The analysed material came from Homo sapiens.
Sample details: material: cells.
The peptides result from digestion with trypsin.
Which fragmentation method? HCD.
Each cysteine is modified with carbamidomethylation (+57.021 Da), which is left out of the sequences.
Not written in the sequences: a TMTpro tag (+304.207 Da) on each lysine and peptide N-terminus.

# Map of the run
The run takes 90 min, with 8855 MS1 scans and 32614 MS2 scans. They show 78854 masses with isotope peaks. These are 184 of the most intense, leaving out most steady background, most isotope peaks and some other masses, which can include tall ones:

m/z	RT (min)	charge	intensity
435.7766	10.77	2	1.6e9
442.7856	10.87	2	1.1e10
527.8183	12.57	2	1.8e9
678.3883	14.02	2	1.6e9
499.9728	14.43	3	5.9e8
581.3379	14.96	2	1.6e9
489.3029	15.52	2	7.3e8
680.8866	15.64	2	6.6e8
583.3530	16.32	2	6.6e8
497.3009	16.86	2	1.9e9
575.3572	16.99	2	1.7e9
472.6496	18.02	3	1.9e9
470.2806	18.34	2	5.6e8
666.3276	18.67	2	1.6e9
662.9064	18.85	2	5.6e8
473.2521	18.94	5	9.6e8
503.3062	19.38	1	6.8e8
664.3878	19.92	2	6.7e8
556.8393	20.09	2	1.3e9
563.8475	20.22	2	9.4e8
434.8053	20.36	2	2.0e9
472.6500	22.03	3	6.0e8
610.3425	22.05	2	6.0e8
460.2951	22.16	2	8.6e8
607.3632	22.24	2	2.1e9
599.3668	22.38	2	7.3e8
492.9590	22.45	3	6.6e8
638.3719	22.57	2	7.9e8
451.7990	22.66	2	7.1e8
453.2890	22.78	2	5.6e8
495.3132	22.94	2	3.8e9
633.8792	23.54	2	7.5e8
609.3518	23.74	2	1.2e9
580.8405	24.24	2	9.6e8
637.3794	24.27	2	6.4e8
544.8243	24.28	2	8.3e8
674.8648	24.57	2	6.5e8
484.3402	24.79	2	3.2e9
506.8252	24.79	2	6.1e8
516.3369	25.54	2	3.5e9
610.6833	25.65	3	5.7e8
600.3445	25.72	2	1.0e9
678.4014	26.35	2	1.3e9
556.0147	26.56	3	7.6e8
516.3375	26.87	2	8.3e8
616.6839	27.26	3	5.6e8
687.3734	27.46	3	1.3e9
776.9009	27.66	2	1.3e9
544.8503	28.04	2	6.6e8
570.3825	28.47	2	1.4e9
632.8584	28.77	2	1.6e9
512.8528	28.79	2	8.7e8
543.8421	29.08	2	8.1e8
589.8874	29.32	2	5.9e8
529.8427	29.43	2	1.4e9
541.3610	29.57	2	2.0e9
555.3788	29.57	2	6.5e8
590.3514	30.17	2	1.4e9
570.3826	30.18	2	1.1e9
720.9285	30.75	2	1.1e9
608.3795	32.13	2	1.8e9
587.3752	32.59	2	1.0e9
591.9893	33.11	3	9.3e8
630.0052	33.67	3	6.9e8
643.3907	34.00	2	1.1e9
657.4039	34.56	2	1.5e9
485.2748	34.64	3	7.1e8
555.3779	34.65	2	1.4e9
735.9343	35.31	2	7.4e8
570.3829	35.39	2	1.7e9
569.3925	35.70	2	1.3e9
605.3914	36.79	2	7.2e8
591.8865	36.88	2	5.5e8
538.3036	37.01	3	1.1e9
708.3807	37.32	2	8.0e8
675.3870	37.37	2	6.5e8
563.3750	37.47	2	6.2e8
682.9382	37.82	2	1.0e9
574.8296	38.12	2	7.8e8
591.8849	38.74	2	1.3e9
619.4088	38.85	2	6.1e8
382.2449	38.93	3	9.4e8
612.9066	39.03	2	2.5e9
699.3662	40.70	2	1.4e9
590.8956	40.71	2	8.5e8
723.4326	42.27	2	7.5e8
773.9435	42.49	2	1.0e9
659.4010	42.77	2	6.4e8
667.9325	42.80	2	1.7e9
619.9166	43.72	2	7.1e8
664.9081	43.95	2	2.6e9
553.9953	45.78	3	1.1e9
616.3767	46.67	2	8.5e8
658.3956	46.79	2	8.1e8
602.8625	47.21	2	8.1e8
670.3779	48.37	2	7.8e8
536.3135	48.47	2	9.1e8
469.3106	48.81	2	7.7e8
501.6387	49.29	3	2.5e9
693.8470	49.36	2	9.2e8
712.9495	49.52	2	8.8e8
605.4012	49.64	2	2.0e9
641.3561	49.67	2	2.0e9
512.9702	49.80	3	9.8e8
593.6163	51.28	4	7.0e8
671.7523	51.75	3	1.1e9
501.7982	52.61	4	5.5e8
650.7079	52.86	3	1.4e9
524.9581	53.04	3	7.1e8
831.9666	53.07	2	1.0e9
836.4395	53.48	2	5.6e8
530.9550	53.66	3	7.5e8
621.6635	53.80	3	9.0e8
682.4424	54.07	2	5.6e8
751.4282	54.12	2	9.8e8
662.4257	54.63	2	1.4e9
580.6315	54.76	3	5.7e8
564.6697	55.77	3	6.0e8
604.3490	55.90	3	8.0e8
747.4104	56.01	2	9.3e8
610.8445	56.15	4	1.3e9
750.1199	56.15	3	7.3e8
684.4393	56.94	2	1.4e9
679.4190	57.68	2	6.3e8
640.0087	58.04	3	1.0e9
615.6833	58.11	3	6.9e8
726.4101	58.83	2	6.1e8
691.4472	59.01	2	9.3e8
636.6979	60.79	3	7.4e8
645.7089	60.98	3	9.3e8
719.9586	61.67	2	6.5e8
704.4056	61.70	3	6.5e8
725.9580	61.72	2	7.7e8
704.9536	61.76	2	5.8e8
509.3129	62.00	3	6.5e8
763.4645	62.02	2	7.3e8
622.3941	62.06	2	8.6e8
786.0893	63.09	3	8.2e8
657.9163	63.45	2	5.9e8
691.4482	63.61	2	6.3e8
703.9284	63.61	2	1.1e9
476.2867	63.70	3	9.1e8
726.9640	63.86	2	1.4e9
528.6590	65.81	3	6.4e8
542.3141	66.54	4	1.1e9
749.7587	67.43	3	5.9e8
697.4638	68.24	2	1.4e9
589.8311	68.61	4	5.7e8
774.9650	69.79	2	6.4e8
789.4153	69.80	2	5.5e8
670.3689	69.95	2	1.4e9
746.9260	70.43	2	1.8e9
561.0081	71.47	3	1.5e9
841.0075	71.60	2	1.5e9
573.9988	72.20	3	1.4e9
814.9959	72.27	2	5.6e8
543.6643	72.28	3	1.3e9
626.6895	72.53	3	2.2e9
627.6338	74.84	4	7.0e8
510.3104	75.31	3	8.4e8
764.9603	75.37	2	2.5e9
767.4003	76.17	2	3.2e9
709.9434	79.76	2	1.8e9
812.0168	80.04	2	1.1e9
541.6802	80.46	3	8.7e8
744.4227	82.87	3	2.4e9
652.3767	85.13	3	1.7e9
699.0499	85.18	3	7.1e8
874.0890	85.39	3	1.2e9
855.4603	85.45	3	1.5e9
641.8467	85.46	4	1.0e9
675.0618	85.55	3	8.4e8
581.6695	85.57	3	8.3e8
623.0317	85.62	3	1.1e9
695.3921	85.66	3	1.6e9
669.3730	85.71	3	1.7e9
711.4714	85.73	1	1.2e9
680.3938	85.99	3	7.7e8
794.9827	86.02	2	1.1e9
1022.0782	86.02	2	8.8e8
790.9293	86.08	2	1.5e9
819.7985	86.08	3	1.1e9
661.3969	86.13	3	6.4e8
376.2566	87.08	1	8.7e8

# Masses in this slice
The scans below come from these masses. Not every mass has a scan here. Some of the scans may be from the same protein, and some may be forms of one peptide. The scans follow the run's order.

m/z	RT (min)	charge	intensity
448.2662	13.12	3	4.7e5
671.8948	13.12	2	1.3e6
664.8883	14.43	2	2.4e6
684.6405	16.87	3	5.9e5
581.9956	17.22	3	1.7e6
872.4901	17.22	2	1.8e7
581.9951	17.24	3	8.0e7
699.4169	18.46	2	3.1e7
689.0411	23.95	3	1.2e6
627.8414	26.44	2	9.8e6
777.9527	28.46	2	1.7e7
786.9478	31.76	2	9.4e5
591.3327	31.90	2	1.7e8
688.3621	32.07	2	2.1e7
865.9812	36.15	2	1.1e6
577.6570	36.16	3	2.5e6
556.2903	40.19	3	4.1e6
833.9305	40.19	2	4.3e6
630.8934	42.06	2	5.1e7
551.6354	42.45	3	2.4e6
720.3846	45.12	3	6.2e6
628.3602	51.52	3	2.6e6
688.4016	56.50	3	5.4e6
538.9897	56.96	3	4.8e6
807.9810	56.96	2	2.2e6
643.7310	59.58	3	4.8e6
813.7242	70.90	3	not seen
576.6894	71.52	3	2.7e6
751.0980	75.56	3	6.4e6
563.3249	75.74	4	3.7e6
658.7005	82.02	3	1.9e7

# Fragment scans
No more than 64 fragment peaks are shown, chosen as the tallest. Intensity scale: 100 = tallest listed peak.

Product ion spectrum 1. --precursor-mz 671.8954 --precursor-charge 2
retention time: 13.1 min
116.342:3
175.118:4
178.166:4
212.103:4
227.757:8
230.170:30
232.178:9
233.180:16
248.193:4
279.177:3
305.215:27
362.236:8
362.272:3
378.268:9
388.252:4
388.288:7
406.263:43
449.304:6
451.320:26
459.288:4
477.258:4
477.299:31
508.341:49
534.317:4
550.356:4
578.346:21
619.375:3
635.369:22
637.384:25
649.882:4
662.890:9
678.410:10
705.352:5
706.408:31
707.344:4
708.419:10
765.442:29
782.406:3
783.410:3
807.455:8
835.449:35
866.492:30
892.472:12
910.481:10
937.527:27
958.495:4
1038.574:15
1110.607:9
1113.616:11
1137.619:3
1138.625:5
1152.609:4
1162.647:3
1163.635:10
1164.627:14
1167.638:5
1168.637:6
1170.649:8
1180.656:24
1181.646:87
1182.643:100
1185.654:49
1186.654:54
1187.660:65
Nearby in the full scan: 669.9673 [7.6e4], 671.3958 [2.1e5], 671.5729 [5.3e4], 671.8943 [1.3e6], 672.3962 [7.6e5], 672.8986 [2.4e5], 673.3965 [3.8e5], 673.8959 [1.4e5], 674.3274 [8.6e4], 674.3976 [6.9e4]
Fragment assignments: 451.320 -> y1 +K; 508.341 -> y2 +G; 637.384 -> y3 +E; 708.419 -> y4 +A; 765.442 -> y5 +G; 866.492 -> y6 +T; 937.527 -> y7 +A; 406.263 -> b1 +T; 477.299 -> b2 +A; 578.346 -> b3 +T; 635.369 -> b4 +G; 706.408 -> b5 +A; 835.449 -> b6 +E; 892.472 -> b7 +G; 619.375 -> y3-H2O; 459.288 -> b2-H2O; 378.268 -> a1; 449.304 -> a2; 550.356 -> a3; 678.410 -> a5; 807.455 -> a6; 662.890 -> precursor-H2O++; 305.215 -> cleaved tag
Sequence: TATGAEGK
Est. probability: 0.99

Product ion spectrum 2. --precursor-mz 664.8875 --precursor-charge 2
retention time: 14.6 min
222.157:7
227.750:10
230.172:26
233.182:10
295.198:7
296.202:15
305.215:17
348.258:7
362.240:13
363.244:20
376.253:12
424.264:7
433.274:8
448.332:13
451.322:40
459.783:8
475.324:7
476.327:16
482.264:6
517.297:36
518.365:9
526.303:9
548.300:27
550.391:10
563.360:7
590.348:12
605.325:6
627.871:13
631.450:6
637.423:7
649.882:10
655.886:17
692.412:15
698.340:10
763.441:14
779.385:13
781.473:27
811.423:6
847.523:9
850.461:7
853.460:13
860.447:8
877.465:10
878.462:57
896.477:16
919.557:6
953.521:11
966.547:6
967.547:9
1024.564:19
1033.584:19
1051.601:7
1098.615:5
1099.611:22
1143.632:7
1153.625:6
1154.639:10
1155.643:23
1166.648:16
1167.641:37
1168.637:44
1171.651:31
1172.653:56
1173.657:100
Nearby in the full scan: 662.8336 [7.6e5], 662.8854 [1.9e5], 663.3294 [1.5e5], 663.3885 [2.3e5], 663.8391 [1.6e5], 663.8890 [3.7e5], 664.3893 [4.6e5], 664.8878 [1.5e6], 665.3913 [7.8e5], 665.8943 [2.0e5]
Fragment assignments: 451.322 -> y1 +K; 550.391 -> y2 +V; 637.423 -> y3 +S; 781.473 -> y5 +GS; 953.521 -> y7 +GD; 376.253 -> b1 +A; 433.274 -> b2 +G; 548.300 -> b3 +D; 605.325 -> b4 +G; 779.385 -> b6 +SS; 878.462 -> b7 +V; 860.447 -> b7-H2O; 348.258 -> a1; 850.461 -> a7; 655.886 -> precursor-H2O++; 305.215 -> cleaved tag
Sequence: AGDGSSVK
Est. probability: 0.99

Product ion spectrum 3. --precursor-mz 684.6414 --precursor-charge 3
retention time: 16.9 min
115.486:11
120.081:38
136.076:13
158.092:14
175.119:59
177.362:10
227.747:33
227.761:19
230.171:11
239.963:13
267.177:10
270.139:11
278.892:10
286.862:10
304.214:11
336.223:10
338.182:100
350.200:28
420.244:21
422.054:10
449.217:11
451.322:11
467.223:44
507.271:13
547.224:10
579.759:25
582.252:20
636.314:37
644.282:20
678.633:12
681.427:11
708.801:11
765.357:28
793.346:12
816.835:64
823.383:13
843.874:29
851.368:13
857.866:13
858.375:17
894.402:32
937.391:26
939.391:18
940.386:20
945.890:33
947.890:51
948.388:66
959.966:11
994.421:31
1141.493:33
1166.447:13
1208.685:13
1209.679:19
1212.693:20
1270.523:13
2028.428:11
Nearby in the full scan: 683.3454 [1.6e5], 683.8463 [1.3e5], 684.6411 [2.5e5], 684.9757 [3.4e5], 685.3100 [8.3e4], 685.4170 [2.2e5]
Fragment assignments: 175.119 -> y1 +R; 338.182 -> y2 +Y; 467.223 -> y3 +E; 582.252 -> y4 +D; 579.759 -> y9++; 644.282 -> y10++ +E; 708.801 -> y11++ +E; 816.835 -> y13++ +SE; 420.244 -> b1 +D; 507.271 -> b2 +S; 636.314 -> b3 +E; 765.357 -> b4 +E; 894.402 -> b5 +E; 793.346 -> b11++; 857.866 -> b12++ +E; 939.391 -> b13++ +Y; 158.092 -> y1-NH3; 449.217 -> y3-H2O; 937.391 -> y7-NH3; 994.421 -> y8-NH3; 1141.493 -> y9-NH3; 1270.523 -> y10-NH3; 678.633 -> precursor-H2O+++; 120.081 -> imm. F; 136.076 -> imm. Y
Sequence: DSEEEFGSERDEYR
Est. probability: 0.99

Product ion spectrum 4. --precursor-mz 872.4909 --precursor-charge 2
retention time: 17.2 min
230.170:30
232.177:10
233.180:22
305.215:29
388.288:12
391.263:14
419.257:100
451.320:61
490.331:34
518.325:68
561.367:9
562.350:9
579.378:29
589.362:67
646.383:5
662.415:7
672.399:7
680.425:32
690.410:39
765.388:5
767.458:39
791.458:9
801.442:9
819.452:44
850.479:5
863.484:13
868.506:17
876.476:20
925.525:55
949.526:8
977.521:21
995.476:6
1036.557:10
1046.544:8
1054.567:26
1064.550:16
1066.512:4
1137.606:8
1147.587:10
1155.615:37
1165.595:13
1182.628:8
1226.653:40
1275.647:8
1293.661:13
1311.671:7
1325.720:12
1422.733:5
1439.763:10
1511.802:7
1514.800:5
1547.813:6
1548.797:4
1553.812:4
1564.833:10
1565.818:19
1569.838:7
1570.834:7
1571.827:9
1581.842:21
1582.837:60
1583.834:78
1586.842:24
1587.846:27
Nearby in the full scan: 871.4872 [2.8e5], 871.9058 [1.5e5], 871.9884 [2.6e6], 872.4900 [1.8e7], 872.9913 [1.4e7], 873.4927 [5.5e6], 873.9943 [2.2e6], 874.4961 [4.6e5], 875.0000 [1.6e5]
Fragment assignments: 451.320 -> y1 +K; 579.378 -> y2 +Q; 680.425 -> y3 +T; 767.458 -> y4 +S; 868.506 -> y5 +T; 925.525 -> y6 +G; 1054.567 -> y7 +E; 1155.615 -> y8 +T; 1226.653 -> y9 +A; 1325.720 -> y10 +V; 419.257 -> b1 +N; 518.325 -> b2 +V; 589.362 -> b3 +A; 690.410 -> b4 +T; 819.452 -> b5 +E; 876.476 -> b6 +G; 977.521 -> b7 +T; 1064.550 -> b8 +S; 1165.595 -> b9 +T; 1293.661 -> b10 +Q; 562.350 -> y2-NH3; 662.415 -> y3-H2O; 1036.557 -> y7-H2O; 1137.606 -> y8-H2O; 672.399 -> b4-H2O; 801.442 -> b5-H2O; 1046.544 -> b8-H2O; 1147.587 -> b9-H2O; 1275.647 -> b10-H2O; 391.263 -> a1; 490.331 -> a2; 561.367 -> a3; 791.458 -> a5; 949.526 -> a7; 863.484 -> precursor-H2O++; 305.215 -> cleaved tag
Sequence: NVATEGTSTQK
Est. probability: 0.99

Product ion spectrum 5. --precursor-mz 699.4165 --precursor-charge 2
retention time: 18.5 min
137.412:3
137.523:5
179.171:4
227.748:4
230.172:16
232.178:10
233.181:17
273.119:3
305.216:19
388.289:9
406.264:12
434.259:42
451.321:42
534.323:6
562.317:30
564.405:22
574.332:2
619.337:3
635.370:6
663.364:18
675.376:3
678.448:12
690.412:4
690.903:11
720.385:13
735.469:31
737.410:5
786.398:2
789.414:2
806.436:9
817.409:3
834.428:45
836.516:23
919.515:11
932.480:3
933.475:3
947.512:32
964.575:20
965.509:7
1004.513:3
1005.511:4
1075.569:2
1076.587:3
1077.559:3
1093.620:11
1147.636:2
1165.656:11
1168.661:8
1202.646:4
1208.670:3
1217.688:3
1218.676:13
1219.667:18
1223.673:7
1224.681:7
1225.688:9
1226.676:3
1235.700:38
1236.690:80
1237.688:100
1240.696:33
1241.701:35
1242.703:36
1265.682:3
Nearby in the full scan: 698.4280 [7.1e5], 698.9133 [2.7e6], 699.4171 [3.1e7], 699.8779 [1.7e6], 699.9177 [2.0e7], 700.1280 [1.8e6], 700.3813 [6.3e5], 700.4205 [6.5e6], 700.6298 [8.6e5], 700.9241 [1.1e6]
Fragment assignments: 451.321 -> y1 +K; 564.405 -> y2 +L; 678.448 -> y3 +N; 735.469 -> y4 +G; 836.516 -> y5 +T; 964.575 -> y6 +Q; 434.259 -> b1 +E; 562.317 -> b2 +Q; 663.364 -> b3 +T; 720.385 -> b4 +G; 834.428 -> b5 +N; 947.512 -> b6 +L; 817.409 -> b5-NH3; 406.264 -> a1; 534.323 -> a2; 635.370 -> a3; 806.436 -> a5; 919.515 -> a6; 690.412 -> precursor-H2O++; 690.903 -> precursor-NH3++; 273.119 -> internal-TGN; 305.216 -> cleaved tag
Sequence: EQTGNLK
Est. probability: 0.99

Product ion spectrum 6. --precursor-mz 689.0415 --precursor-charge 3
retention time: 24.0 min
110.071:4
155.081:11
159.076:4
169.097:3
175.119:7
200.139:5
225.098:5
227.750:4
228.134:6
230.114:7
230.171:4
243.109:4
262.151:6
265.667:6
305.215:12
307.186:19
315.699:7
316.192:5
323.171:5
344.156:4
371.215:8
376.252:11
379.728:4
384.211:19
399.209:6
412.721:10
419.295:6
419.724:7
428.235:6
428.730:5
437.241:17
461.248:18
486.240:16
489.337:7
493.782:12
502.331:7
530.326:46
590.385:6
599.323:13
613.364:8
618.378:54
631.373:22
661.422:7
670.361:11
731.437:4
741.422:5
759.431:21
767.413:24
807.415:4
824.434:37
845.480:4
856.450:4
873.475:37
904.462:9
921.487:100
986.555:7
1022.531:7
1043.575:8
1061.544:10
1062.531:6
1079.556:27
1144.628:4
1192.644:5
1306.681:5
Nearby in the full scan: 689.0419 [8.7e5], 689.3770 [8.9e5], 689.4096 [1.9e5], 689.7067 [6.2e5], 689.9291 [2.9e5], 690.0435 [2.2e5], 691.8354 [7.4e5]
Fragment assignments: 175.119 -> y1 +R; 262.151 -> y2 +S; 399.209 -> y3 +H; 486.240 -> y4 +S; 599.323 -> y5 +L; 670.361 -> y6 +A; 767.413 -> y7 +P; 384.211 -> y7++; 824.434 -> y8 +G; 412.721 -> y8++; 921.487 -> y9 +P; 461.248 -> y9++; 1022.531 -> y10 +T; 1079.556 -> y11 +G; 1192.644 -> y12 +L; 1306.681 -> y13 +N; 530.326 -> b2 +PQ; 631.373 -> b3 +T; 759.431 -> b4 +Q; 873.475 -> b5 +N; 986.555 -> b6 +L; 1043.575 -> b7 +G; 1144.628 -> b8 +T; 807.415 -> y8-NH3; 904.462 -> y9-NH3; 1061.544 -> y11-H2O; 1062.531 -> y11-NH3; 613.364 -> b3-H2O; 741.422 -> b4-H2O; 856.450 -> b5-NH3; 502.331 -> a2; 731.437 -> a4; 845.480 -> a5; 155.081 -> internal-PG; 159.076 -> internal-GT; 169.097 -> internal-PA; 200.139 -> internal-NL-CO; 225.098 -> internal-SH; 228.134 -> internal-NL; 230.114 -> internal-QT; 243.109 -> internal-QN; 323.171 -> internal-PGPA; 344.156 -> internal-TQN; 110.071 -> imm. H; 305.215 -> cleaved tag
Sequence: PQTQNLGTPGPALSHSR
Est. probability: 0.99

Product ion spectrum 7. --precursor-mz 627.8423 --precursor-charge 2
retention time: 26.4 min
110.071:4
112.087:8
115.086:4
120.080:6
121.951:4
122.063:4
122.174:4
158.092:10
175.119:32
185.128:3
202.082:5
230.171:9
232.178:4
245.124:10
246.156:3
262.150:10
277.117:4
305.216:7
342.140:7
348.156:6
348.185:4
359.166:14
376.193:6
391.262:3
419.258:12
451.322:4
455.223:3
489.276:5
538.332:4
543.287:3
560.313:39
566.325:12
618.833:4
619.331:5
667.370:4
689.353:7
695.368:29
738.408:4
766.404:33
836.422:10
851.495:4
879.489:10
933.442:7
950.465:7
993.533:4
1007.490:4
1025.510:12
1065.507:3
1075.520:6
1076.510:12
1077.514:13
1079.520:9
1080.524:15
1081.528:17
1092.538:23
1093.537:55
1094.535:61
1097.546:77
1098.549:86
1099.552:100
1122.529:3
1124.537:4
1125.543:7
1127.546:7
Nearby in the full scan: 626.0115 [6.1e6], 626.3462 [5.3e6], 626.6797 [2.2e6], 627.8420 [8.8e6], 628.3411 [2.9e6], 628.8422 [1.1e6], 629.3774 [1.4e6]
Fragment assignments: 175.119 -> y1 +R; 262.150 -> y2 +S; 376.193 -> y3 +N; 489.276 -> y4 +L; 560.313 -> y5 +A; 689.353 -> y6 +E; 836.422 -> y7 +F; 419.258 -> b1 +N; 566.325 -> b2 +F; 695.368 -> b3 +E; 766.404 -> b4 +A; 879.489 -> b5 +L; 993.533 -> b6 +N; 158.092 -> y1-NH3; 245.124 -> y2-NH3; 359.166 -> y3-NH3; 543.287 -> y5-NH3; 391.262 -> a1; 538.332 -> a2; 667.370 -> a3; 738.408 -> a4; 851.495 -> a5; 618.833 -> precursor-H2O++; 619.331 -> precursor-NH3++; 348.156 -> internal-FEA; 112.087 -> imm. R-NH3; 120.080 -> imm. F; 305.216 -> cleaved tag
Sequence: NFEALNSR
Est. probability: 0.99

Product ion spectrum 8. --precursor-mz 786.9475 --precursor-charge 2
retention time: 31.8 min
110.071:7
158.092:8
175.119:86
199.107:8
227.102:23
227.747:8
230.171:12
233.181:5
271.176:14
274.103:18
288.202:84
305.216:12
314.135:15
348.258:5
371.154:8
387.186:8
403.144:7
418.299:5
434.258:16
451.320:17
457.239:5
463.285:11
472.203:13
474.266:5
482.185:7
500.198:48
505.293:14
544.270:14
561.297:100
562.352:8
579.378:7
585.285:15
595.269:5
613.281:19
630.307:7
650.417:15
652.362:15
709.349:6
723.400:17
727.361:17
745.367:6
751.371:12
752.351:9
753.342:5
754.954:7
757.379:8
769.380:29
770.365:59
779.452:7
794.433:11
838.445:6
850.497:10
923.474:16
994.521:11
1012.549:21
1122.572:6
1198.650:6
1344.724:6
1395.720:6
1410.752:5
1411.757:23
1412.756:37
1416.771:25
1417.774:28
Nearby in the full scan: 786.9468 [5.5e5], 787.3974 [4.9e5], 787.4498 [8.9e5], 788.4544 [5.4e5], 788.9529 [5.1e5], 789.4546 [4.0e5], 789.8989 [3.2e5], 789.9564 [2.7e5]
Fragment assignments: 451.320 -> y1 +K; 579.378 -> y2 +Q; 650.417 -> y3 +A; 779.452 -> y4 +E; 850.497 -> y5 +A; 434.258 -> b1 +E; 505.293 -> b2 +A; 652.362 -> b3 +F; 723.400 -> b4 +A; 794.433 -> b5 +A; 923.474 -> b6 +E; 994.521 -> b7 +A; 1122.572 -> b8 +Q; 562.352 -> y2-NH3; 305.216 -> cleaved tag
Sequence: EAFAAEAQK
Est. probability: 0.99

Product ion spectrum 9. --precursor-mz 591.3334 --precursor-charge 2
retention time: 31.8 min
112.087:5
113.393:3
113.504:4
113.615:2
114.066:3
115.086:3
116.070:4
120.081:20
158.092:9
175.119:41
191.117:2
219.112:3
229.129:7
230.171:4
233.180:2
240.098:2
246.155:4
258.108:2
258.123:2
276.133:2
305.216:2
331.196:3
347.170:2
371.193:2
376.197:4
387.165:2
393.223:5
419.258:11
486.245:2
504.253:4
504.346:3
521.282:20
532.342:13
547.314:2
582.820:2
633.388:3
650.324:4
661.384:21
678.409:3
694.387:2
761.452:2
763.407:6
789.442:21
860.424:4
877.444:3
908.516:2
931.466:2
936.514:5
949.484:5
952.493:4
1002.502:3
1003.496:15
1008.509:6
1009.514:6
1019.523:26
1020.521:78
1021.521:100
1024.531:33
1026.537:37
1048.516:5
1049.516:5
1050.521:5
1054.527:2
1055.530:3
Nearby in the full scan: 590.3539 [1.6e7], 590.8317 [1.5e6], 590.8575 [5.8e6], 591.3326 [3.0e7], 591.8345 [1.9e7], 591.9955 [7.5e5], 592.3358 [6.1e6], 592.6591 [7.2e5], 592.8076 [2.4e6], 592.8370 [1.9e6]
Fragment assignments: 175.119 -> y1 +R; 246.155 -> y2 +A; 393.223 -> y3 +F; 521.282 -> y4 +Q; 650.324 -> y5 +E; 763.407 -> y6 +L; 419.258 -> b1 +N; 532.342 -> b2 +L; 661.384 -> b3 +E; 789.442 -> b4 +Q; 936.514 -> b5 +F; 158.092 -> y1-NH3; 229.129 -> y2-NH3; 376.197 -> y3-NH3; 504.253 -> y4-NH3; 504.346 -> a2; 633.388 -> a3; 908.516 -> a5; 582.820 -> precursor-NH3++; 347.170 -> internal-QFA; 371.193 -> internal-LEQ; 112.087 -> imm. R-NH3; 120.081 -> imm. F; 305.216 -> cleaved tag
Sequence: NLEQFAR
Est. probability: 0.99

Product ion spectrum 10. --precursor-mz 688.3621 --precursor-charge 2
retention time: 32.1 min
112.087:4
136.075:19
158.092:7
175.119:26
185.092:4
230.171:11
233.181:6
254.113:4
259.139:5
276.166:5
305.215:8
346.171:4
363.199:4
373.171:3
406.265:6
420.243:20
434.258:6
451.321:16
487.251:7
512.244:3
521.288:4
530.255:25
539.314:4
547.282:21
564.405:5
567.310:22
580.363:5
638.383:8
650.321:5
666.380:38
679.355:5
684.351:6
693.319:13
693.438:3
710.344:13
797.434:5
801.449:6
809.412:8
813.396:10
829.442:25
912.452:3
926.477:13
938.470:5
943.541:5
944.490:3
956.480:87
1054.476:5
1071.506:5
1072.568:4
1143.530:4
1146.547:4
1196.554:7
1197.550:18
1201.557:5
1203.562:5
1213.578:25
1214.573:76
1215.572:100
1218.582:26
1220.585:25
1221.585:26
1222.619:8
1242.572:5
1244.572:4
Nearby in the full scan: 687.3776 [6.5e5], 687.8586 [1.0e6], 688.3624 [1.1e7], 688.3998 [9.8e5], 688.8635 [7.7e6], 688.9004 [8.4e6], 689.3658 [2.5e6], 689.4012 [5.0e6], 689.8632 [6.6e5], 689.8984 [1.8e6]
Fragment assignments: 175.119 -> y1 +R; 276.166 -> y2 +T; 363.199 -> y3 +S; 547.282 -> y5 +PS; 710.344 -> y6 +Y; 809.412 -> y7 +V; 956.480 -> y8 +F; 420.243 -> b1 +D; 567.310 -> b2 +F; 666.380 -> b3 +V; 829.442 -> b4 +Y; 158.092 -> y1-NH3; 259.139 -> y2-NH3; 346.171 -> y3-NH3; 530.255 -> y5-NH3; 693.319 -> y6-NH3; 938.470 -> y8-H2O; 539.314 -> a2; 638.383 -> a3; 801.449 -> a4; 679.355 -> precursor-H2O++; 185.092 -> internal-PS; 373.171 -> internal-PSST; 112.087 -> imm. R-NH3; 136.075 -> imm. Y; 305.215 -> cleaved tag
Sequence: DFVYPSSTR
Est. probability: 0.99

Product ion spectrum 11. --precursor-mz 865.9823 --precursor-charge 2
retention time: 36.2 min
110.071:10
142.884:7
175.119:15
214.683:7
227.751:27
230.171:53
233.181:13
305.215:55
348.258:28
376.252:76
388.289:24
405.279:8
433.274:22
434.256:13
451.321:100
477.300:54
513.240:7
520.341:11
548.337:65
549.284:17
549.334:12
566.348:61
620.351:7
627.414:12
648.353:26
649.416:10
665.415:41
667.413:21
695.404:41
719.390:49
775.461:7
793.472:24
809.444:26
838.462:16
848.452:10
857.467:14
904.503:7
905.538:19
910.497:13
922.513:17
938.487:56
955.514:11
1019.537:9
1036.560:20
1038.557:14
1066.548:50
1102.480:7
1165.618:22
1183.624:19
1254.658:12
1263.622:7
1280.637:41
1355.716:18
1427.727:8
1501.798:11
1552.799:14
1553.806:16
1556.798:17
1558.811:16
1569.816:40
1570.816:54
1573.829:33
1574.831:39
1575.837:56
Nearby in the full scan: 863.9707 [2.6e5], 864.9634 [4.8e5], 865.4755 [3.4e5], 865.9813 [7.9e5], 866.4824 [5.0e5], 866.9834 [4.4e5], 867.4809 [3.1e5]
Fragment assignments: 451.321 -> y1 +K; 566.348 -> y2 +D; 665.415 -> y3 +V; 793.472 -> y4 +Q; 922.513 -> y5 +E; 1036.560 -> y6 +N; 1183.624 -> y7 +F; 1254.658 -> y8 +A; 1355.716 -> y9 +T; 376.252 -> b1 +A; 477.300 -> b2 +T; 548.337 -> b3 +A; 695.404 -> b4 +F; 809.444 -> b5 +N; 938.487 -> b6 +E; 1066.548 -> b7 +Q; 1165.618 -> b8 +V; 1280.637 -> b9 +D; 775.461 -> y4-H2O; 904.503 -> y5-H2O; 1019.537 -> y6-NH3; 1263.622 -> b9-NH3; 348.258 -> a1; 520.341 -> a3; 667.413 -> a4; 910.497 -> a6; 1038.557 -> a7; 857.467 -> precursor-NH3++; 305.215 -> cleaved tag
Sequence: ATAFNEQVDK
Est. probability: 0.99

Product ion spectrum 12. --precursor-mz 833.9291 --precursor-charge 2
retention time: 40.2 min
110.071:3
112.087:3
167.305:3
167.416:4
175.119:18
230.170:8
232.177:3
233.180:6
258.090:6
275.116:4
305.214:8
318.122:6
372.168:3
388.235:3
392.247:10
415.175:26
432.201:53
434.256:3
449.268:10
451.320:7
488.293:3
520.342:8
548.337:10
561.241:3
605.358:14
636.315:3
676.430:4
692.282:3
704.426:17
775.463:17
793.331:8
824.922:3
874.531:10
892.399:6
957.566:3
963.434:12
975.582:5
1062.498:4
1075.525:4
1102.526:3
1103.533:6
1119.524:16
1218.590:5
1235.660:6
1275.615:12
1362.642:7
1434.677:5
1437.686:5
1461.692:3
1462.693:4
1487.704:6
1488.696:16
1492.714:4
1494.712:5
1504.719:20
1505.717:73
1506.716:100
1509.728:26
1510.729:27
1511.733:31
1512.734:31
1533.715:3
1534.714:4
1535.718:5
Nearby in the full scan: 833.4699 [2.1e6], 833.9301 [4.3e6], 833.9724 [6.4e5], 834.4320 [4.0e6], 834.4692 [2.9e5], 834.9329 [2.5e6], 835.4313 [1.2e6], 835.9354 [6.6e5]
Fragment assignments: 175.119 -> y1 +R; 432.201 -> y3 +PC; 561.241 -> y4 +E; 692.282 -> y5 +M; 793.331 -> y6 +T; 892.399 -> y7 +V; 963.434 -> y8 +A; 1062.498 -> y9 +V; 1119.524 -> y10 +G; 1218.590 -> y11 +V; 1275.615 -> y12 +G; 392.247 -> b1 +S; 449.268 -> b2 +G; 548.337 -> b3 +V; 605.358 -> b4 +G; 704.426 -> b5 +V; 775.463 -> b6 +A; 874.531 -> b7 +V; 975.582 -> b8 +T; 1235.660 -> b10 +ME; 318.122 -> y2-NH3; 415.175 -> y3-NH3; 957.566 -> b8-H2O; 520.342 -> a3; 676.430 -> a5; 824.922 -> precursor-H2O++; 112.087 -> imm. R-NH3; 305.214 -> cleaved tag
Sequence: SGVGVAVTMEPCR
Est. probability: 0.99

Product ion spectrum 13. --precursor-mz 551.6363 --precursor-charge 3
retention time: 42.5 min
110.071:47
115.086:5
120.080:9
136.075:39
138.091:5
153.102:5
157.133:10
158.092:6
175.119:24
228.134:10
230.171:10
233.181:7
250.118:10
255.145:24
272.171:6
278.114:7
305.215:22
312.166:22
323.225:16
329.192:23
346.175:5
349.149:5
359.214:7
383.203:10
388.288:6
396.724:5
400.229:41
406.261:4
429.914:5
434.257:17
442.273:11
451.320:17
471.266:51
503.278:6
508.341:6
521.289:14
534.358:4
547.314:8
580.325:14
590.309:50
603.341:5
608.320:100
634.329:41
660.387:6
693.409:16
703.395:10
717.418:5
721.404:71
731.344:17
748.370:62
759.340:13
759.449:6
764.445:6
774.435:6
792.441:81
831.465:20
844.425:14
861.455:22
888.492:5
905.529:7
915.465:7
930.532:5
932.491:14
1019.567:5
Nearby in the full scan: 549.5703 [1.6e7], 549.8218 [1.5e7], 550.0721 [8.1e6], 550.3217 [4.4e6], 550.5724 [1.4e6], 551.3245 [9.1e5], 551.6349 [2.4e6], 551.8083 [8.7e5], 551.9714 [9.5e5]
Fragment assignments: 175.119 -> y1 +R; 272.171 -> y2 +P; 329.192 -> y3 +G; 400.229 -> y4 +A; 471.266 -> y5 +A; 634.329 -> y6 +Y; 748.370 -> y7 +N; 861.455 -> y8 +L; 932.491 -> y9 +A; 434.257 -> b1 +E; 521.289 -> b2 +S; 608.320 -> b3 +S; 721.404 -> b4 +L; 792.441 -> b5 +A; 905.529 -> b6 +L; 1019.567 -> b7 +N; 158.092 -> y1-NH3; 255.145 -> y2-NH3; 312.166 -> y3-NH3; 383.203 -> y4-NH3; 731.344 -> y7-NH3; 844.425 -> y8-NH3; 915.465 -> y9-NH3; 503.278 -> b2-H2O; 590.309 -> b3-H2O; 703.395 -> b4-H2O; 774.435 -> b5-H2O; 406.261 -> a1; 580.325 -> a3; 693.409 -> a4; 764.445 -> a5; 228.134 -> internal-LN; 250.118 -> internal-NY-CO; 278.114 -> internal-NY; 349.149 -> internal-NYA; 136.075 -> imm. Y; 305.215 -> cleaved tag
Sequence: ESSLALNYAAGPR
Est. probability: 0.99

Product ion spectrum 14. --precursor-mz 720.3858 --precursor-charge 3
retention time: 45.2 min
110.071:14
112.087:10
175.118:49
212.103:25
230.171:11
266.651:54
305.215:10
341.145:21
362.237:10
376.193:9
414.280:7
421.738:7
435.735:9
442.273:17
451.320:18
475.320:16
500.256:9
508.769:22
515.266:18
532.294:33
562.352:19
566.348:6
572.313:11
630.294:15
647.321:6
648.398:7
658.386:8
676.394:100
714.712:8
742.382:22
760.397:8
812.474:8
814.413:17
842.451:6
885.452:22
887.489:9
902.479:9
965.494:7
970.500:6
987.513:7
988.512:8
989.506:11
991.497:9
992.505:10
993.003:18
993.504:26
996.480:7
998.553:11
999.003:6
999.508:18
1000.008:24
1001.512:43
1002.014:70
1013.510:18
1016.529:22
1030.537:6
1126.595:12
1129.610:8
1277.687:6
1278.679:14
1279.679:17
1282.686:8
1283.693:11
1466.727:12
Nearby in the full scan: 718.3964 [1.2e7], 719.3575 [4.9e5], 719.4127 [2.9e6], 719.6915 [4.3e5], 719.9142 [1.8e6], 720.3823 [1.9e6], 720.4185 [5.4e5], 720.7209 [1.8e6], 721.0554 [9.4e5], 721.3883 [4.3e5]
Fragment assignments: 175.118 -> y1 +R; 532.294 -> y4 +SNR; 266.651 -> y4++; 647.321 -> y5 +D; 760.397 -> y6 +I; 902.479 -> y8 +AA; 1030.537 -> y9 +Q; 572.313 -> y10++ +L; 742.382 -> y13++ +PNE; 362.237 -> b1 +G; 475.320 -> b2 +L; 562.352 -> b3 +S; 676.394 -> b4 +N; 887.489 -> b6 +PN; 1016.529 -> b7 +E; 1129.610 -> b8 +L; 515.266 -> y4-NH3; 630.294 -> y5-NH3; 814.413 -> y7-NH3; 885.452 -> y8-NH3; 1013.510 -> y9-NH3; 1126.595 -> y10-NH3; 1466.727 -> y13-NH3; 658.386 -> b4-H2O; 999.508 -> b7-NH3; 648.398 -> a4; 714.712 -> precursor-NH3+++; 212.103 -> internal-NP; 341.145 -> internal-PNE; 112.087 -> imm. R-NH3; 305.215 -> cleaved tag
Sequence: GLSNPNELQAAIDSNRR
Est. probability: 0.99

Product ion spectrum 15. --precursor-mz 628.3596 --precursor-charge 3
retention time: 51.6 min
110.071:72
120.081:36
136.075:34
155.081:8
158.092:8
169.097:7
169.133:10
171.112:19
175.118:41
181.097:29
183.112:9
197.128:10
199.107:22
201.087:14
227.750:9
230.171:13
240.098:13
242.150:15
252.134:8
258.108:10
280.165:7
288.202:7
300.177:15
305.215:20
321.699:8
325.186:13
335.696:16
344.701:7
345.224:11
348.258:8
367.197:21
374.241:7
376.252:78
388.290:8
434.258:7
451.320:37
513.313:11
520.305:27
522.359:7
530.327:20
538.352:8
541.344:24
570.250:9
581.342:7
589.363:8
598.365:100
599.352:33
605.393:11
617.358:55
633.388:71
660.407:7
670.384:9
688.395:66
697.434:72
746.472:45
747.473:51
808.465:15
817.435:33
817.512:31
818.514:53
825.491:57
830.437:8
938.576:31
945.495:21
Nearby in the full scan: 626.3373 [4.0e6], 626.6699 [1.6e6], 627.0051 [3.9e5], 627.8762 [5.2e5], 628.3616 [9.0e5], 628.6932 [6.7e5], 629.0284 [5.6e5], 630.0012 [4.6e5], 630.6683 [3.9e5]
Fragment assignments: 175.118 -> y1 +R; 345.224 -> y3 +AV; 541.344 -> y5 +PV; 598.365 -> y6 +G; 697.434 -> y7 +V; 825.491 -> y8 +Q; 938.576 -> y9 +L; 376.252 -> b1 +A; 530.327 -> b3 +PG; 617.358 -> b4 +S; 688.395 -> b5 +A; 817.435 -> b6 +E; 945.495 -> b7 +Q; 158.092 -> y1-NH3; 581.342 -> y6-NH3; 808.465 -> y8-NH3; 670.384 -> b5-H2O; 348.258 -> a1; 589.363 -> a4; 155.081 -> internal-PG; 169.133 -> internal-PV-CO; 171.112 -> internal-VA; 197.128 -> internal-PV; 201.087 -> internal-AE; 240.098 -> internal-EQ-H2O; 242.150 -> internal-QL; 258.108 -> internal-EQ; 325.186 -> internal-GPVA; 570.250 -> internal-PGSAEQ; 305.215 -> cleaved tag
Sequence: APGSAEQLQVGPVAVR
Est. probability: 0.99

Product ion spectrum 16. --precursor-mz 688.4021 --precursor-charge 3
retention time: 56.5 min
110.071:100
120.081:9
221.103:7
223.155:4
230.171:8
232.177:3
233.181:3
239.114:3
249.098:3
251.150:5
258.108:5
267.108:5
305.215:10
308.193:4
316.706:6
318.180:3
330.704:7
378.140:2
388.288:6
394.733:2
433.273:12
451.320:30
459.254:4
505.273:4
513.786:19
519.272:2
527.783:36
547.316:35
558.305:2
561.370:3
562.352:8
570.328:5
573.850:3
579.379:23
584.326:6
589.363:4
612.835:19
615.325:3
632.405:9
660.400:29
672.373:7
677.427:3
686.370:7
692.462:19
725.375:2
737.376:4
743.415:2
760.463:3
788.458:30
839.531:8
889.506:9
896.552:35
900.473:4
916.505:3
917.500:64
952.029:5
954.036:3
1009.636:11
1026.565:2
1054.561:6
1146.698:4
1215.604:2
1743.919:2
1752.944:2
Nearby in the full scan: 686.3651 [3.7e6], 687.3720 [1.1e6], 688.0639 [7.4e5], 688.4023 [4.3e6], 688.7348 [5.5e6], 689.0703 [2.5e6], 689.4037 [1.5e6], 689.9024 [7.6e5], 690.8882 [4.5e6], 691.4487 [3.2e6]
Fragment assignments: 451.320 -> y1 +K; 579.379 -> y2 +Q; 692.462 -> y3 +L; 839.531 -> y4 +F; 896.552 -> y5 +G; 1009.636 -> y6 +L; 1146.698 -> y7 +H; 573.850 -> y7++; 433.273 -> b1 +Q; 547.316 -> b2 +N; 660.400 -> b3 +I; 788.458 -> b4 +Q; 917.500 -> b5 +E; 1054.561 -> b6 +H; 527.783 -> b6++; 584.326 -> b7++ +L; 612.835 -> b8++ +G; 686.370 -> b9++ +F; 561.370 -> y2-H2O; 562.352 -> y2-NH3; 900.473 -> b5-NH3; 519.272 -> b6-NH3++; 632.405 -> a3; 760.463 -> a4; 889.506 -> a5; 1026.565 -> a6; 223.155 -> internal-HL-CO; 239.114 -> internal-EH-CO; 249.098 -> internal-EH-H2O; 251.150 -> internal-HL; 258.108 -> internal-QE; 267.108 -> internal-EH; 318.180 -> internal-LGF; 110.071 -> imm. H; 120.081 -> imm. F; 305.215 -> cleaved tag
Sequence: QNIQEHLGFLQK
Est. probability: 0.99

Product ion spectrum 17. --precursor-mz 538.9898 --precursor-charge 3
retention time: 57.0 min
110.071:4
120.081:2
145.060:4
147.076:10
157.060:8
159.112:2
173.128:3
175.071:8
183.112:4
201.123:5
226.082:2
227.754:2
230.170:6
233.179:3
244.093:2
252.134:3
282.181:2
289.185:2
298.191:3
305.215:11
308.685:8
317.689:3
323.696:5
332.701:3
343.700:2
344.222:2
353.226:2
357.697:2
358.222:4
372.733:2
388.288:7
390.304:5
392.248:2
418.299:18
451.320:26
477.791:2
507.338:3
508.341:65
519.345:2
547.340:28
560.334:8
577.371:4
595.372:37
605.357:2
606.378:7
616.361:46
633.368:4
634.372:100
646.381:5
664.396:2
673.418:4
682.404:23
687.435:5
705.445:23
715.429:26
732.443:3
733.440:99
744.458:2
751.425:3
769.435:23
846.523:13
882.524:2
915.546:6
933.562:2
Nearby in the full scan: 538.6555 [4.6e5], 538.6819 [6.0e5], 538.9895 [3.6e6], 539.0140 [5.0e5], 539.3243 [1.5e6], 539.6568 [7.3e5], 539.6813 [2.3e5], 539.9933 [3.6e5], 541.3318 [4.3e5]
Fragment assignments: 451.320 -> y1 +K; 508.341 -> y2 +G; 595.372 -> y3 +S; 298.191 -> y3++; 682.404 -> y4 +S; 769.435 -> y5 +S; 882.524 -> y6 +L; 418.299 -> b1 +I; 547.340 -> b2 +E; 634.372 -> b3 +S; 733.440 -> b4 +V; 846.523 -> b5 +L; 933.562 -> b6 +S; 289.185 -> y3-H2O++; 664.396 -> y4-H2O; 332.701 -> y4-H2O++; 751.425 -> y5-H2O; 616.361 -> b3-H2O; 715.429 -> b4-H2O; 915.546 -> b6-H2O; 390.304 -> a1; 519.345 -> a2; 606.378 -> a3; 705.445 -> a4; 145.060 -> internal-SG; 147.076 -> internal-SS-CO; 157.060 -> internal-SS-H2O; 173.128 -> internal-LS-CO; 175.071 -> internal-SS; 183.112 -> internal-LS-H2O; 201.123 -> internal-LS; 305.215 -> cleaved tag
Sequence: IESVLSSSGK
Est. probability: 0.99

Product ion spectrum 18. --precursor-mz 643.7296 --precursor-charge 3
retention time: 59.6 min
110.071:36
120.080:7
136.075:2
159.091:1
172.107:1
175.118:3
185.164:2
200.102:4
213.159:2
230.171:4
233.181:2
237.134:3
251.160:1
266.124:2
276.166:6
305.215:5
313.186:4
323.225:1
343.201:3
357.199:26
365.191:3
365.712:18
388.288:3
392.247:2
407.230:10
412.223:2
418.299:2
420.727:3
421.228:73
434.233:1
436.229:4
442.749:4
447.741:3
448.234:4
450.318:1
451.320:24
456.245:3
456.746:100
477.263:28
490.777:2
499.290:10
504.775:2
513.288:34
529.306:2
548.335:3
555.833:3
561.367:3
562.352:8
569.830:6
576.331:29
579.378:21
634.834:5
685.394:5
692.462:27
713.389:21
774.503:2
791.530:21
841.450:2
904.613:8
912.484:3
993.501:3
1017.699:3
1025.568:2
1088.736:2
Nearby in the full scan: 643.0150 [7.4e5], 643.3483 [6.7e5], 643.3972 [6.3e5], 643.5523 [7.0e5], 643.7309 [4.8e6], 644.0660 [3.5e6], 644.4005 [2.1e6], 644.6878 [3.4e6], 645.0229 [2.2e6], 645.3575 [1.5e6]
Fragment assignments: 451.320 -> y1 +K; 579.378 -> y2 +Q; 692.462 -> y3 +L; 791.530 -> y4 +V; 904.613 -> y5 +I; 1017.699 -> y6 +L; 1088.736 -> y7 +A; 477.263 -> b2 +GD; 576.331 -> b3 +V; 713.389 -> b4 +H; 357.199 -> b4++; 841.450 -> b5 +Q; 421.228 -> b5++; 912.484 -> b6 +A; 456.746 -> b6++; 1025.568 -> b7 +L; 513.288 -> b7++; 569.830 -> b8++ +I; 561.367 -> y2-H2O; 562.352 -> y2-NH3; 774.503 -> y4-NH3; 412.223 -> b5-H2O++; 447.741 -> b6-H2O++; 448.234 -> b6-NH3++; 504.775 -> b7-NH3++; 548.335 -> a3; 685.394 -> a4; 172.107 -> internal-QA-CO; 185.164 -> internal-IV-CO; 200.102 -> internal-QA; 213.159 -> internal-IV; 237.134 -> internal-VH; 266.124 -> internal-HQ; 313.186 -> internal-QAL; 365.191 -> internal-VHQ; 436.229 -> internal-VHQA; 110.071 -> imm. H; 305.215 -> cleaved tag
Sequence: GDVHQALIVLQK
Est. probability: 0.99

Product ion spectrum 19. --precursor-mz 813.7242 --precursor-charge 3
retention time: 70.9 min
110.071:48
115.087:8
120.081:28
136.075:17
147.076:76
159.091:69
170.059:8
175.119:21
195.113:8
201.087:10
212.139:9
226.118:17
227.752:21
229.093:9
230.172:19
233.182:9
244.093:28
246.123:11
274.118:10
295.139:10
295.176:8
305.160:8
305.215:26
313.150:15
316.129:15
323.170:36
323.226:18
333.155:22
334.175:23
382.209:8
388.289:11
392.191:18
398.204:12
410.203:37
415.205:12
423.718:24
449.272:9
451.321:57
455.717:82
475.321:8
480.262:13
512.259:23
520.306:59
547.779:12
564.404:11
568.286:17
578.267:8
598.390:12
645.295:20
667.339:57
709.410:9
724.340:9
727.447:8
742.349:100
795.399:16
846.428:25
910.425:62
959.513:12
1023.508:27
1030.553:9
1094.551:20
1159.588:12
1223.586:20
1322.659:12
Fragment assignments: 147.076 -> y1 +Q; 333.155 -> y2 +W; 645.295 -> y5 +PQS; 742.349 -> y6 +P; 449.272 -> b2 +GS; 520.306 -> b3 +A; 667.339 -> b4 +M(ox); 795.399 -> b5 +Q; 910.425 -> b6 +D; 1023.508 -> b7 +L; 1094.551 -> b8 +A; 1223.586 -> b9 +E; 1322.659 -> b10 +V; 316.129 -> y2-NH3; 724.340 -> y6-H2O; 846.428 -> b6-CH4SO; 959.513 -> b7-CH4SO; 1030.553 -> b8-CH4SO; 1159.588 -> b9-CH4SO; 195.113 -> internal-PP; 201.087 -> internal-AE; 226.118 -> internal-PQ; 229.093 -> internal-NN; 244.093 -> internal-QD; 246.123 -> internal-SW-CO; 274.118 -> internal-SW; 295.139 -> internal-PQS-H2O; 313.150 -> internal-PQS; 323.170 -> internal-PPQ; 410.203 -> internal-PPQS; 120.081 -> imm. F; 159.091 -> imm. W; 305.215 -> cleaved tag
Sequence: GSAM(ox)QDLAEVNNFPPQSWQ
Est. probability: 0.99

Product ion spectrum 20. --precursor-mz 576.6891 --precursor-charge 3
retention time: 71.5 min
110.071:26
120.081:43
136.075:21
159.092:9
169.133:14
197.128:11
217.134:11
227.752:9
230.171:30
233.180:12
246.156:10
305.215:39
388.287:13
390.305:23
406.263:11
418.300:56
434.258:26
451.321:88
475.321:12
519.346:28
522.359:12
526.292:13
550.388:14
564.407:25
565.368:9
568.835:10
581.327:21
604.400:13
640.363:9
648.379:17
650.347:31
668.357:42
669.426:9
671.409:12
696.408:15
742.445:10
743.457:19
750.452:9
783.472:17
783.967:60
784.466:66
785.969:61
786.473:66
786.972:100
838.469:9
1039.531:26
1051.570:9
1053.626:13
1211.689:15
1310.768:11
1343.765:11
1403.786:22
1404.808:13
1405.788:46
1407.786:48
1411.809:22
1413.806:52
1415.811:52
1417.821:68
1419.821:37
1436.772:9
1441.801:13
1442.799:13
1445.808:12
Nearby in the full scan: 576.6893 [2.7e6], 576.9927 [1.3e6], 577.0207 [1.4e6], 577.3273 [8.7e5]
Fragment assignments: 451.321 -> y1 +K; 564.407 -> y2 +L; 1053.626 -> y7; 1211.689 -> y9 +GT; 1310.768 -> y10 +V; 418.300 -> b1 +L; 1051.570 -> b8; 568.835 -> y8-H2O++; 390.305 -> a1; 305.215 -> cleaved tag
Sequence: LVGTPGAELLK with a sodium ion in place of a proton (+21.982 Da); the site is not settled
Est. probability: 0.90

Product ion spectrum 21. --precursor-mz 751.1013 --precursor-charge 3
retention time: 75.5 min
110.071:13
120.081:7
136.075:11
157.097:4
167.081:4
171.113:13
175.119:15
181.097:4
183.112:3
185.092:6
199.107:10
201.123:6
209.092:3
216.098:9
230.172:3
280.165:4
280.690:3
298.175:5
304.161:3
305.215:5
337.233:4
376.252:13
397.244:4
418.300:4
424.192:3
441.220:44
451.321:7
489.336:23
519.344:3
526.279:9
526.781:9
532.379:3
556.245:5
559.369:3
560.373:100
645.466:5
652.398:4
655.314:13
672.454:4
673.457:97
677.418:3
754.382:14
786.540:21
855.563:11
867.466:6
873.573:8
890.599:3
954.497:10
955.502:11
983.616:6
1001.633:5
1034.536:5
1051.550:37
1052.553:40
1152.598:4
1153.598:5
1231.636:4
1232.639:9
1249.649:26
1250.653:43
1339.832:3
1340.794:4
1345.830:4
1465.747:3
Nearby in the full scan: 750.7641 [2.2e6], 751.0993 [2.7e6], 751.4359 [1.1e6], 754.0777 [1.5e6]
Fragment assignments: 175.119 -> y1 +R; 304.161 -> y2 +E; 441.220 -> y3 +H; 556.245 -> y4 +D; 655.314 -> y5 +V; 754.382 -> y6 +V; 867.466 -> y7 +L; 954.497 -> y8 +S; 1051.550 -> y9 +P; 526.279 -> y9++; 1152.598 -> y10 +T; 1249.649 -> y11 +P; 376.252 -> b1 +A; 489.336 -> b2 +L; 560.373 -> b3 +A; 673.457 -> b4 +I; 786.540 -> b5 +L; 873.573 -> b6 +S; 1001.633 -> b7 +Q; 424.192 -> y3-NH3; 1231.636 -> y11-H2O; 855.563 -> b6-H2O; 983.616 -> b7-H2O; 532.379 -> a3; 645.466 -> a4; 157.097 -> internal-PS-CO; 167.081 -> internal-PS-H2O; 171.113 -> internal-PT-CO; 181.097 -> internal-PT-H2O; 183.112 -> internal-LS-H2O; 185.092 -> internal-PS; 199.107 -> internal-PT; 201.123 -> internal-LS; 216.098 -> internal-SQ; 280.165 -> internal-PSL-H2O; 298.175 -> internal-PSL; 397.244 -> internal-PSLV; 110.071 -> imm. H; 305.215 -> cleaved tag; 526.781 -> y9++ isotope; 955.502 -> y8 isotope; 1052.553 -> y9 isotope; 1153.598 -> y10 isotope; 1232.639 -> y11-H2O isotope; 1250.653 -> y11 isotope
Sequence: ALAILSQPTPSLVVDHER at M+1
Est. probability: 0.99

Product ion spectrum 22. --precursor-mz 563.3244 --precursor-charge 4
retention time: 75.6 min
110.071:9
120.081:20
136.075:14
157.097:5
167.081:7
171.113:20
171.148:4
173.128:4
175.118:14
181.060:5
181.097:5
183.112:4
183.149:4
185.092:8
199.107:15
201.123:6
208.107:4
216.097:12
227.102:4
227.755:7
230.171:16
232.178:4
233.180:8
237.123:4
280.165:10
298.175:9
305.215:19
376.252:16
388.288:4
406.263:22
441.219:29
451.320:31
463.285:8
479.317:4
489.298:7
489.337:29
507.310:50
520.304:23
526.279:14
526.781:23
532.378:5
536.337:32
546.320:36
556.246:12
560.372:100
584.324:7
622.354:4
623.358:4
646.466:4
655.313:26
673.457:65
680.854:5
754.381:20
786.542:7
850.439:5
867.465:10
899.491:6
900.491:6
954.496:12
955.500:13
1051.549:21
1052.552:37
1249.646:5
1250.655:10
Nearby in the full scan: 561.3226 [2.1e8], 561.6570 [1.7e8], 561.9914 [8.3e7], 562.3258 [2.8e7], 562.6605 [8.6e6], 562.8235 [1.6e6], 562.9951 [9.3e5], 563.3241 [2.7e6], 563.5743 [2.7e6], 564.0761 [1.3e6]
Fragment assignments: 175.118 -> y1 +R; 441.219 -> y3 +HE; 556.246 -> y4 +D; 655.313 -> y5 +V; 754.381 -> y6 +V; 867.465 -> y7 +L; 954.496 -> y8 +S; 1051.549 -> y9 +P; 526.279 -> y9++; 1249.646 -> y11 +PT; 376.252 -> b1 +A; 489.337 -> b2 +L; 560.372 -> b3 +A; 673.457 -> b4 +I; 786.542 -> b5 +L; 850.439 -> y7-NH3; 532.378 -> a3; 157.097 -> internal-PS-CO; 167.081 -> internal-PS-H2O; 171.113 -> internal-PT-CO; 173.128 -> internal-LS-CO; 181.097 -> internal-PT-H2O; 183.112 -> internal-LS-H2O; 185.092 -> internal-PS; 199.107 -> internal-PT; 201.123 -> internal-LS; 216.097 -> internal-SQ; 280.165 -> internal-PSL-H2O; 298.175 -> internal-PSL; 110.071 -> imm. H; 305.215 -> cleaved tag; 955.500 -> y8 isotope
Sequence: ALAILSQPTPSLVVDHER
Est. probability: 0.99

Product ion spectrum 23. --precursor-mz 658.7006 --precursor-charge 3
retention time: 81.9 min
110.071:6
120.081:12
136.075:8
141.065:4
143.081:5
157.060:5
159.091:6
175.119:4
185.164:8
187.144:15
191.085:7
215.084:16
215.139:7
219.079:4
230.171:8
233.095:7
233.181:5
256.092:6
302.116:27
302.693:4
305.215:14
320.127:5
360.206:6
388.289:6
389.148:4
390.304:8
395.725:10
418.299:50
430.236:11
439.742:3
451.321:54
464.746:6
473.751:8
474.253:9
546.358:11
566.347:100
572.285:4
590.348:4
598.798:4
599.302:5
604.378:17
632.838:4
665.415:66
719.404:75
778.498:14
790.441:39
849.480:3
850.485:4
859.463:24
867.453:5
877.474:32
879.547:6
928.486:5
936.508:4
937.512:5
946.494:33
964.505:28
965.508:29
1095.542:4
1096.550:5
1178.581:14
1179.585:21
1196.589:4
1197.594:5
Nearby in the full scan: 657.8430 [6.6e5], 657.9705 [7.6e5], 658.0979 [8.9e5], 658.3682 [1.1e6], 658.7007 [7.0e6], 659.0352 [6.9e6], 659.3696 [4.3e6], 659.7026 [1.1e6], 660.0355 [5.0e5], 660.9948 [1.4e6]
Fragment assignments: 451.321 -> y1 +K; 566.347 -> y2 +D; 665.415 -> y3 +V; 778.498 -> y4 +L; 879.547 -> y5 +T; 418.299 -> b1 +I; 604.378 -> b2 +W; 719.404 -> b3 +D; 790.441 -> b4 +A; 877.474 -> b5 +S; 964.505 -> b6 +S; 1095.542 -> b7 +M; 1196.589 -> b8 +T; 859.463 -> b5-H2O; 946.494 -> b6-H2O; 1178.581 -> b8-H2O; 390.304 -> a1; 849.480 -> a5; 936.508 -> a6; 187.144 -> internal-TL-CO; 191.085 -> internal-SM-CO; 215.084 -> internal-MT-H2O; 215.139 -> internal-TL; 219.079 -> internal-SM; 233.095 -> internal-MT; 302.116 -> internal-WD; 320.127 -> internal-SMT; 159.091 -> imm. W; 305.215 -> cleaved tag; 937.512 -> a6 isotope; 965.508 -> b6 isotope; 1096.550 -> b7 isotope; 1197.594 -> b8 isotope
Sequence: IWDASSMTLVDK
Est. probability: 0.99

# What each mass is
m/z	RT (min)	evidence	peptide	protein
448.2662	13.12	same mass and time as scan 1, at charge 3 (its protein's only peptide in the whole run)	TATGAEGK	FKBP2 (rests on one peptide)
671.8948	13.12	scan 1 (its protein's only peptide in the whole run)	TATGAEGK	FKBP2 (rests on one peptide)
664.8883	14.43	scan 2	AGDGSSVK	ATAD2
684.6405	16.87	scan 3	DSEEEFGSERDEYR	CHD3
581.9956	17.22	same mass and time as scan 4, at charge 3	NVATEGTSTQK	DDX24
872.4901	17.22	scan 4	NVATEGTSTQK	DDX24
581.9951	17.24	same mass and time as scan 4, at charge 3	NVATEGTSTQK	DDX24
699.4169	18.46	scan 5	EQTGNLK	DDX24
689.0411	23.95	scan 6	PQTQNLGTPGPALSHSR	SORBS3
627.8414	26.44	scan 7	NFEALNSR	CHD3
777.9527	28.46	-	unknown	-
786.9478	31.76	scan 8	EAFAAEAQK	NCOR2
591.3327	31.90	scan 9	NLEQFAR	DDX24
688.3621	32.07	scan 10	DFVYPSSTR	SORBS3
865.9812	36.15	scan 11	ATAFNEQVDK	RPA1
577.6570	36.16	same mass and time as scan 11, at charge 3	ATAFNEQVDK	RPA1
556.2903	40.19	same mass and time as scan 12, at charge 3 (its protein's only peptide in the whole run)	SGVGVAVTMEPCR	KEAP1 (rests on one peptide)
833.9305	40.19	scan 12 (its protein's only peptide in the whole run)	SGVGVAVTMEPCR	KEAP1 (rests on one peptide)
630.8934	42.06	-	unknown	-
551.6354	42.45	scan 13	ESSLALNYAAGPR	NCOR2
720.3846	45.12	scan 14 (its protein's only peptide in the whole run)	GLSNPNELQAAIDSNRR	ARID3A (rests on one peptide)
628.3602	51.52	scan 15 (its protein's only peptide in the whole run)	APGSAEQLQVGPVAVR	CILP2 (rests on one peptide)
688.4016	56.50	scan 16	QNIQEHLGFLQK	ATR
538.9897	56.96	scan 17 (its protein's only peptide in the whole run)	IESVLSSSGK	GM2A (rests on one peptide)
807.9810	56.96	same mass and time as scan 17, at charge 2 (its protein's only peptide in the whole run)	IESVLSSSGK	GM2A (rests on one peptide)
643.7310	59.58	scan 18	GDVHQALIVLQK	ATR
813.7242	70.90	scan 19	GSAM(ox)QDLAEVNNFPPQSWQ	AP1G1
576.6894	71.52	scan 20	LVGTPGAELLK, carrying a sodium ion in place of a proton (+21.982 Da) at an undetermined site	MAPK14
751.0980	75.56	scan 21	ALAILSQPTPSLVVDHER at M+1	ATAD2
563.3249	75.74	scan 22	ALAILSQPTPSLVVDHER	ATAD2
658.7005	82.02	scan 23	IWDASSMTLVDK	NEDD1

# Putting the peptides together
- Scans 2, 21 and 22: 2 peptides of ATPase family AAA domain-containing protein 2 (ATAD2, Q6PL18). These scans cover residues 56-63 and 1315-1332 of its 1390 residues.
- Scans 3 and 7: 2 peptides of Chromodomain-helicase-DNA-binding protein 3 (CHD3, Q12873). These scans cover residues 72-85 and 1003-1010 of its 2000 residues.
- Scans 4, 5 and 9: 3 peptides of ATP-dependent RNA helicase DDX24 (DDX24, Q9GZR7). These scans cover residues 106-116, 364-370 and 629-635 of its 859 residues.
- Scans 6 and 10: 2 peptides of Vinexin (SORBS3, O60504). These scans cover residues 355-363 and 578-594 of its 671 residues.
- Scans 8 and 13: 2 peptides of Nuclear receptor corepressor 2 (NCOR2, Q9Y618). These scans cover residues 1033-1041 and 1717-1729 of its 2514 residues.
- Scans 16 and 18: 2 peptides of Serine/threonine-protein kinase ATR (ATR, Q13535). These scans cover residues 1667-1678 and 1967-1978 of its 2644 residues.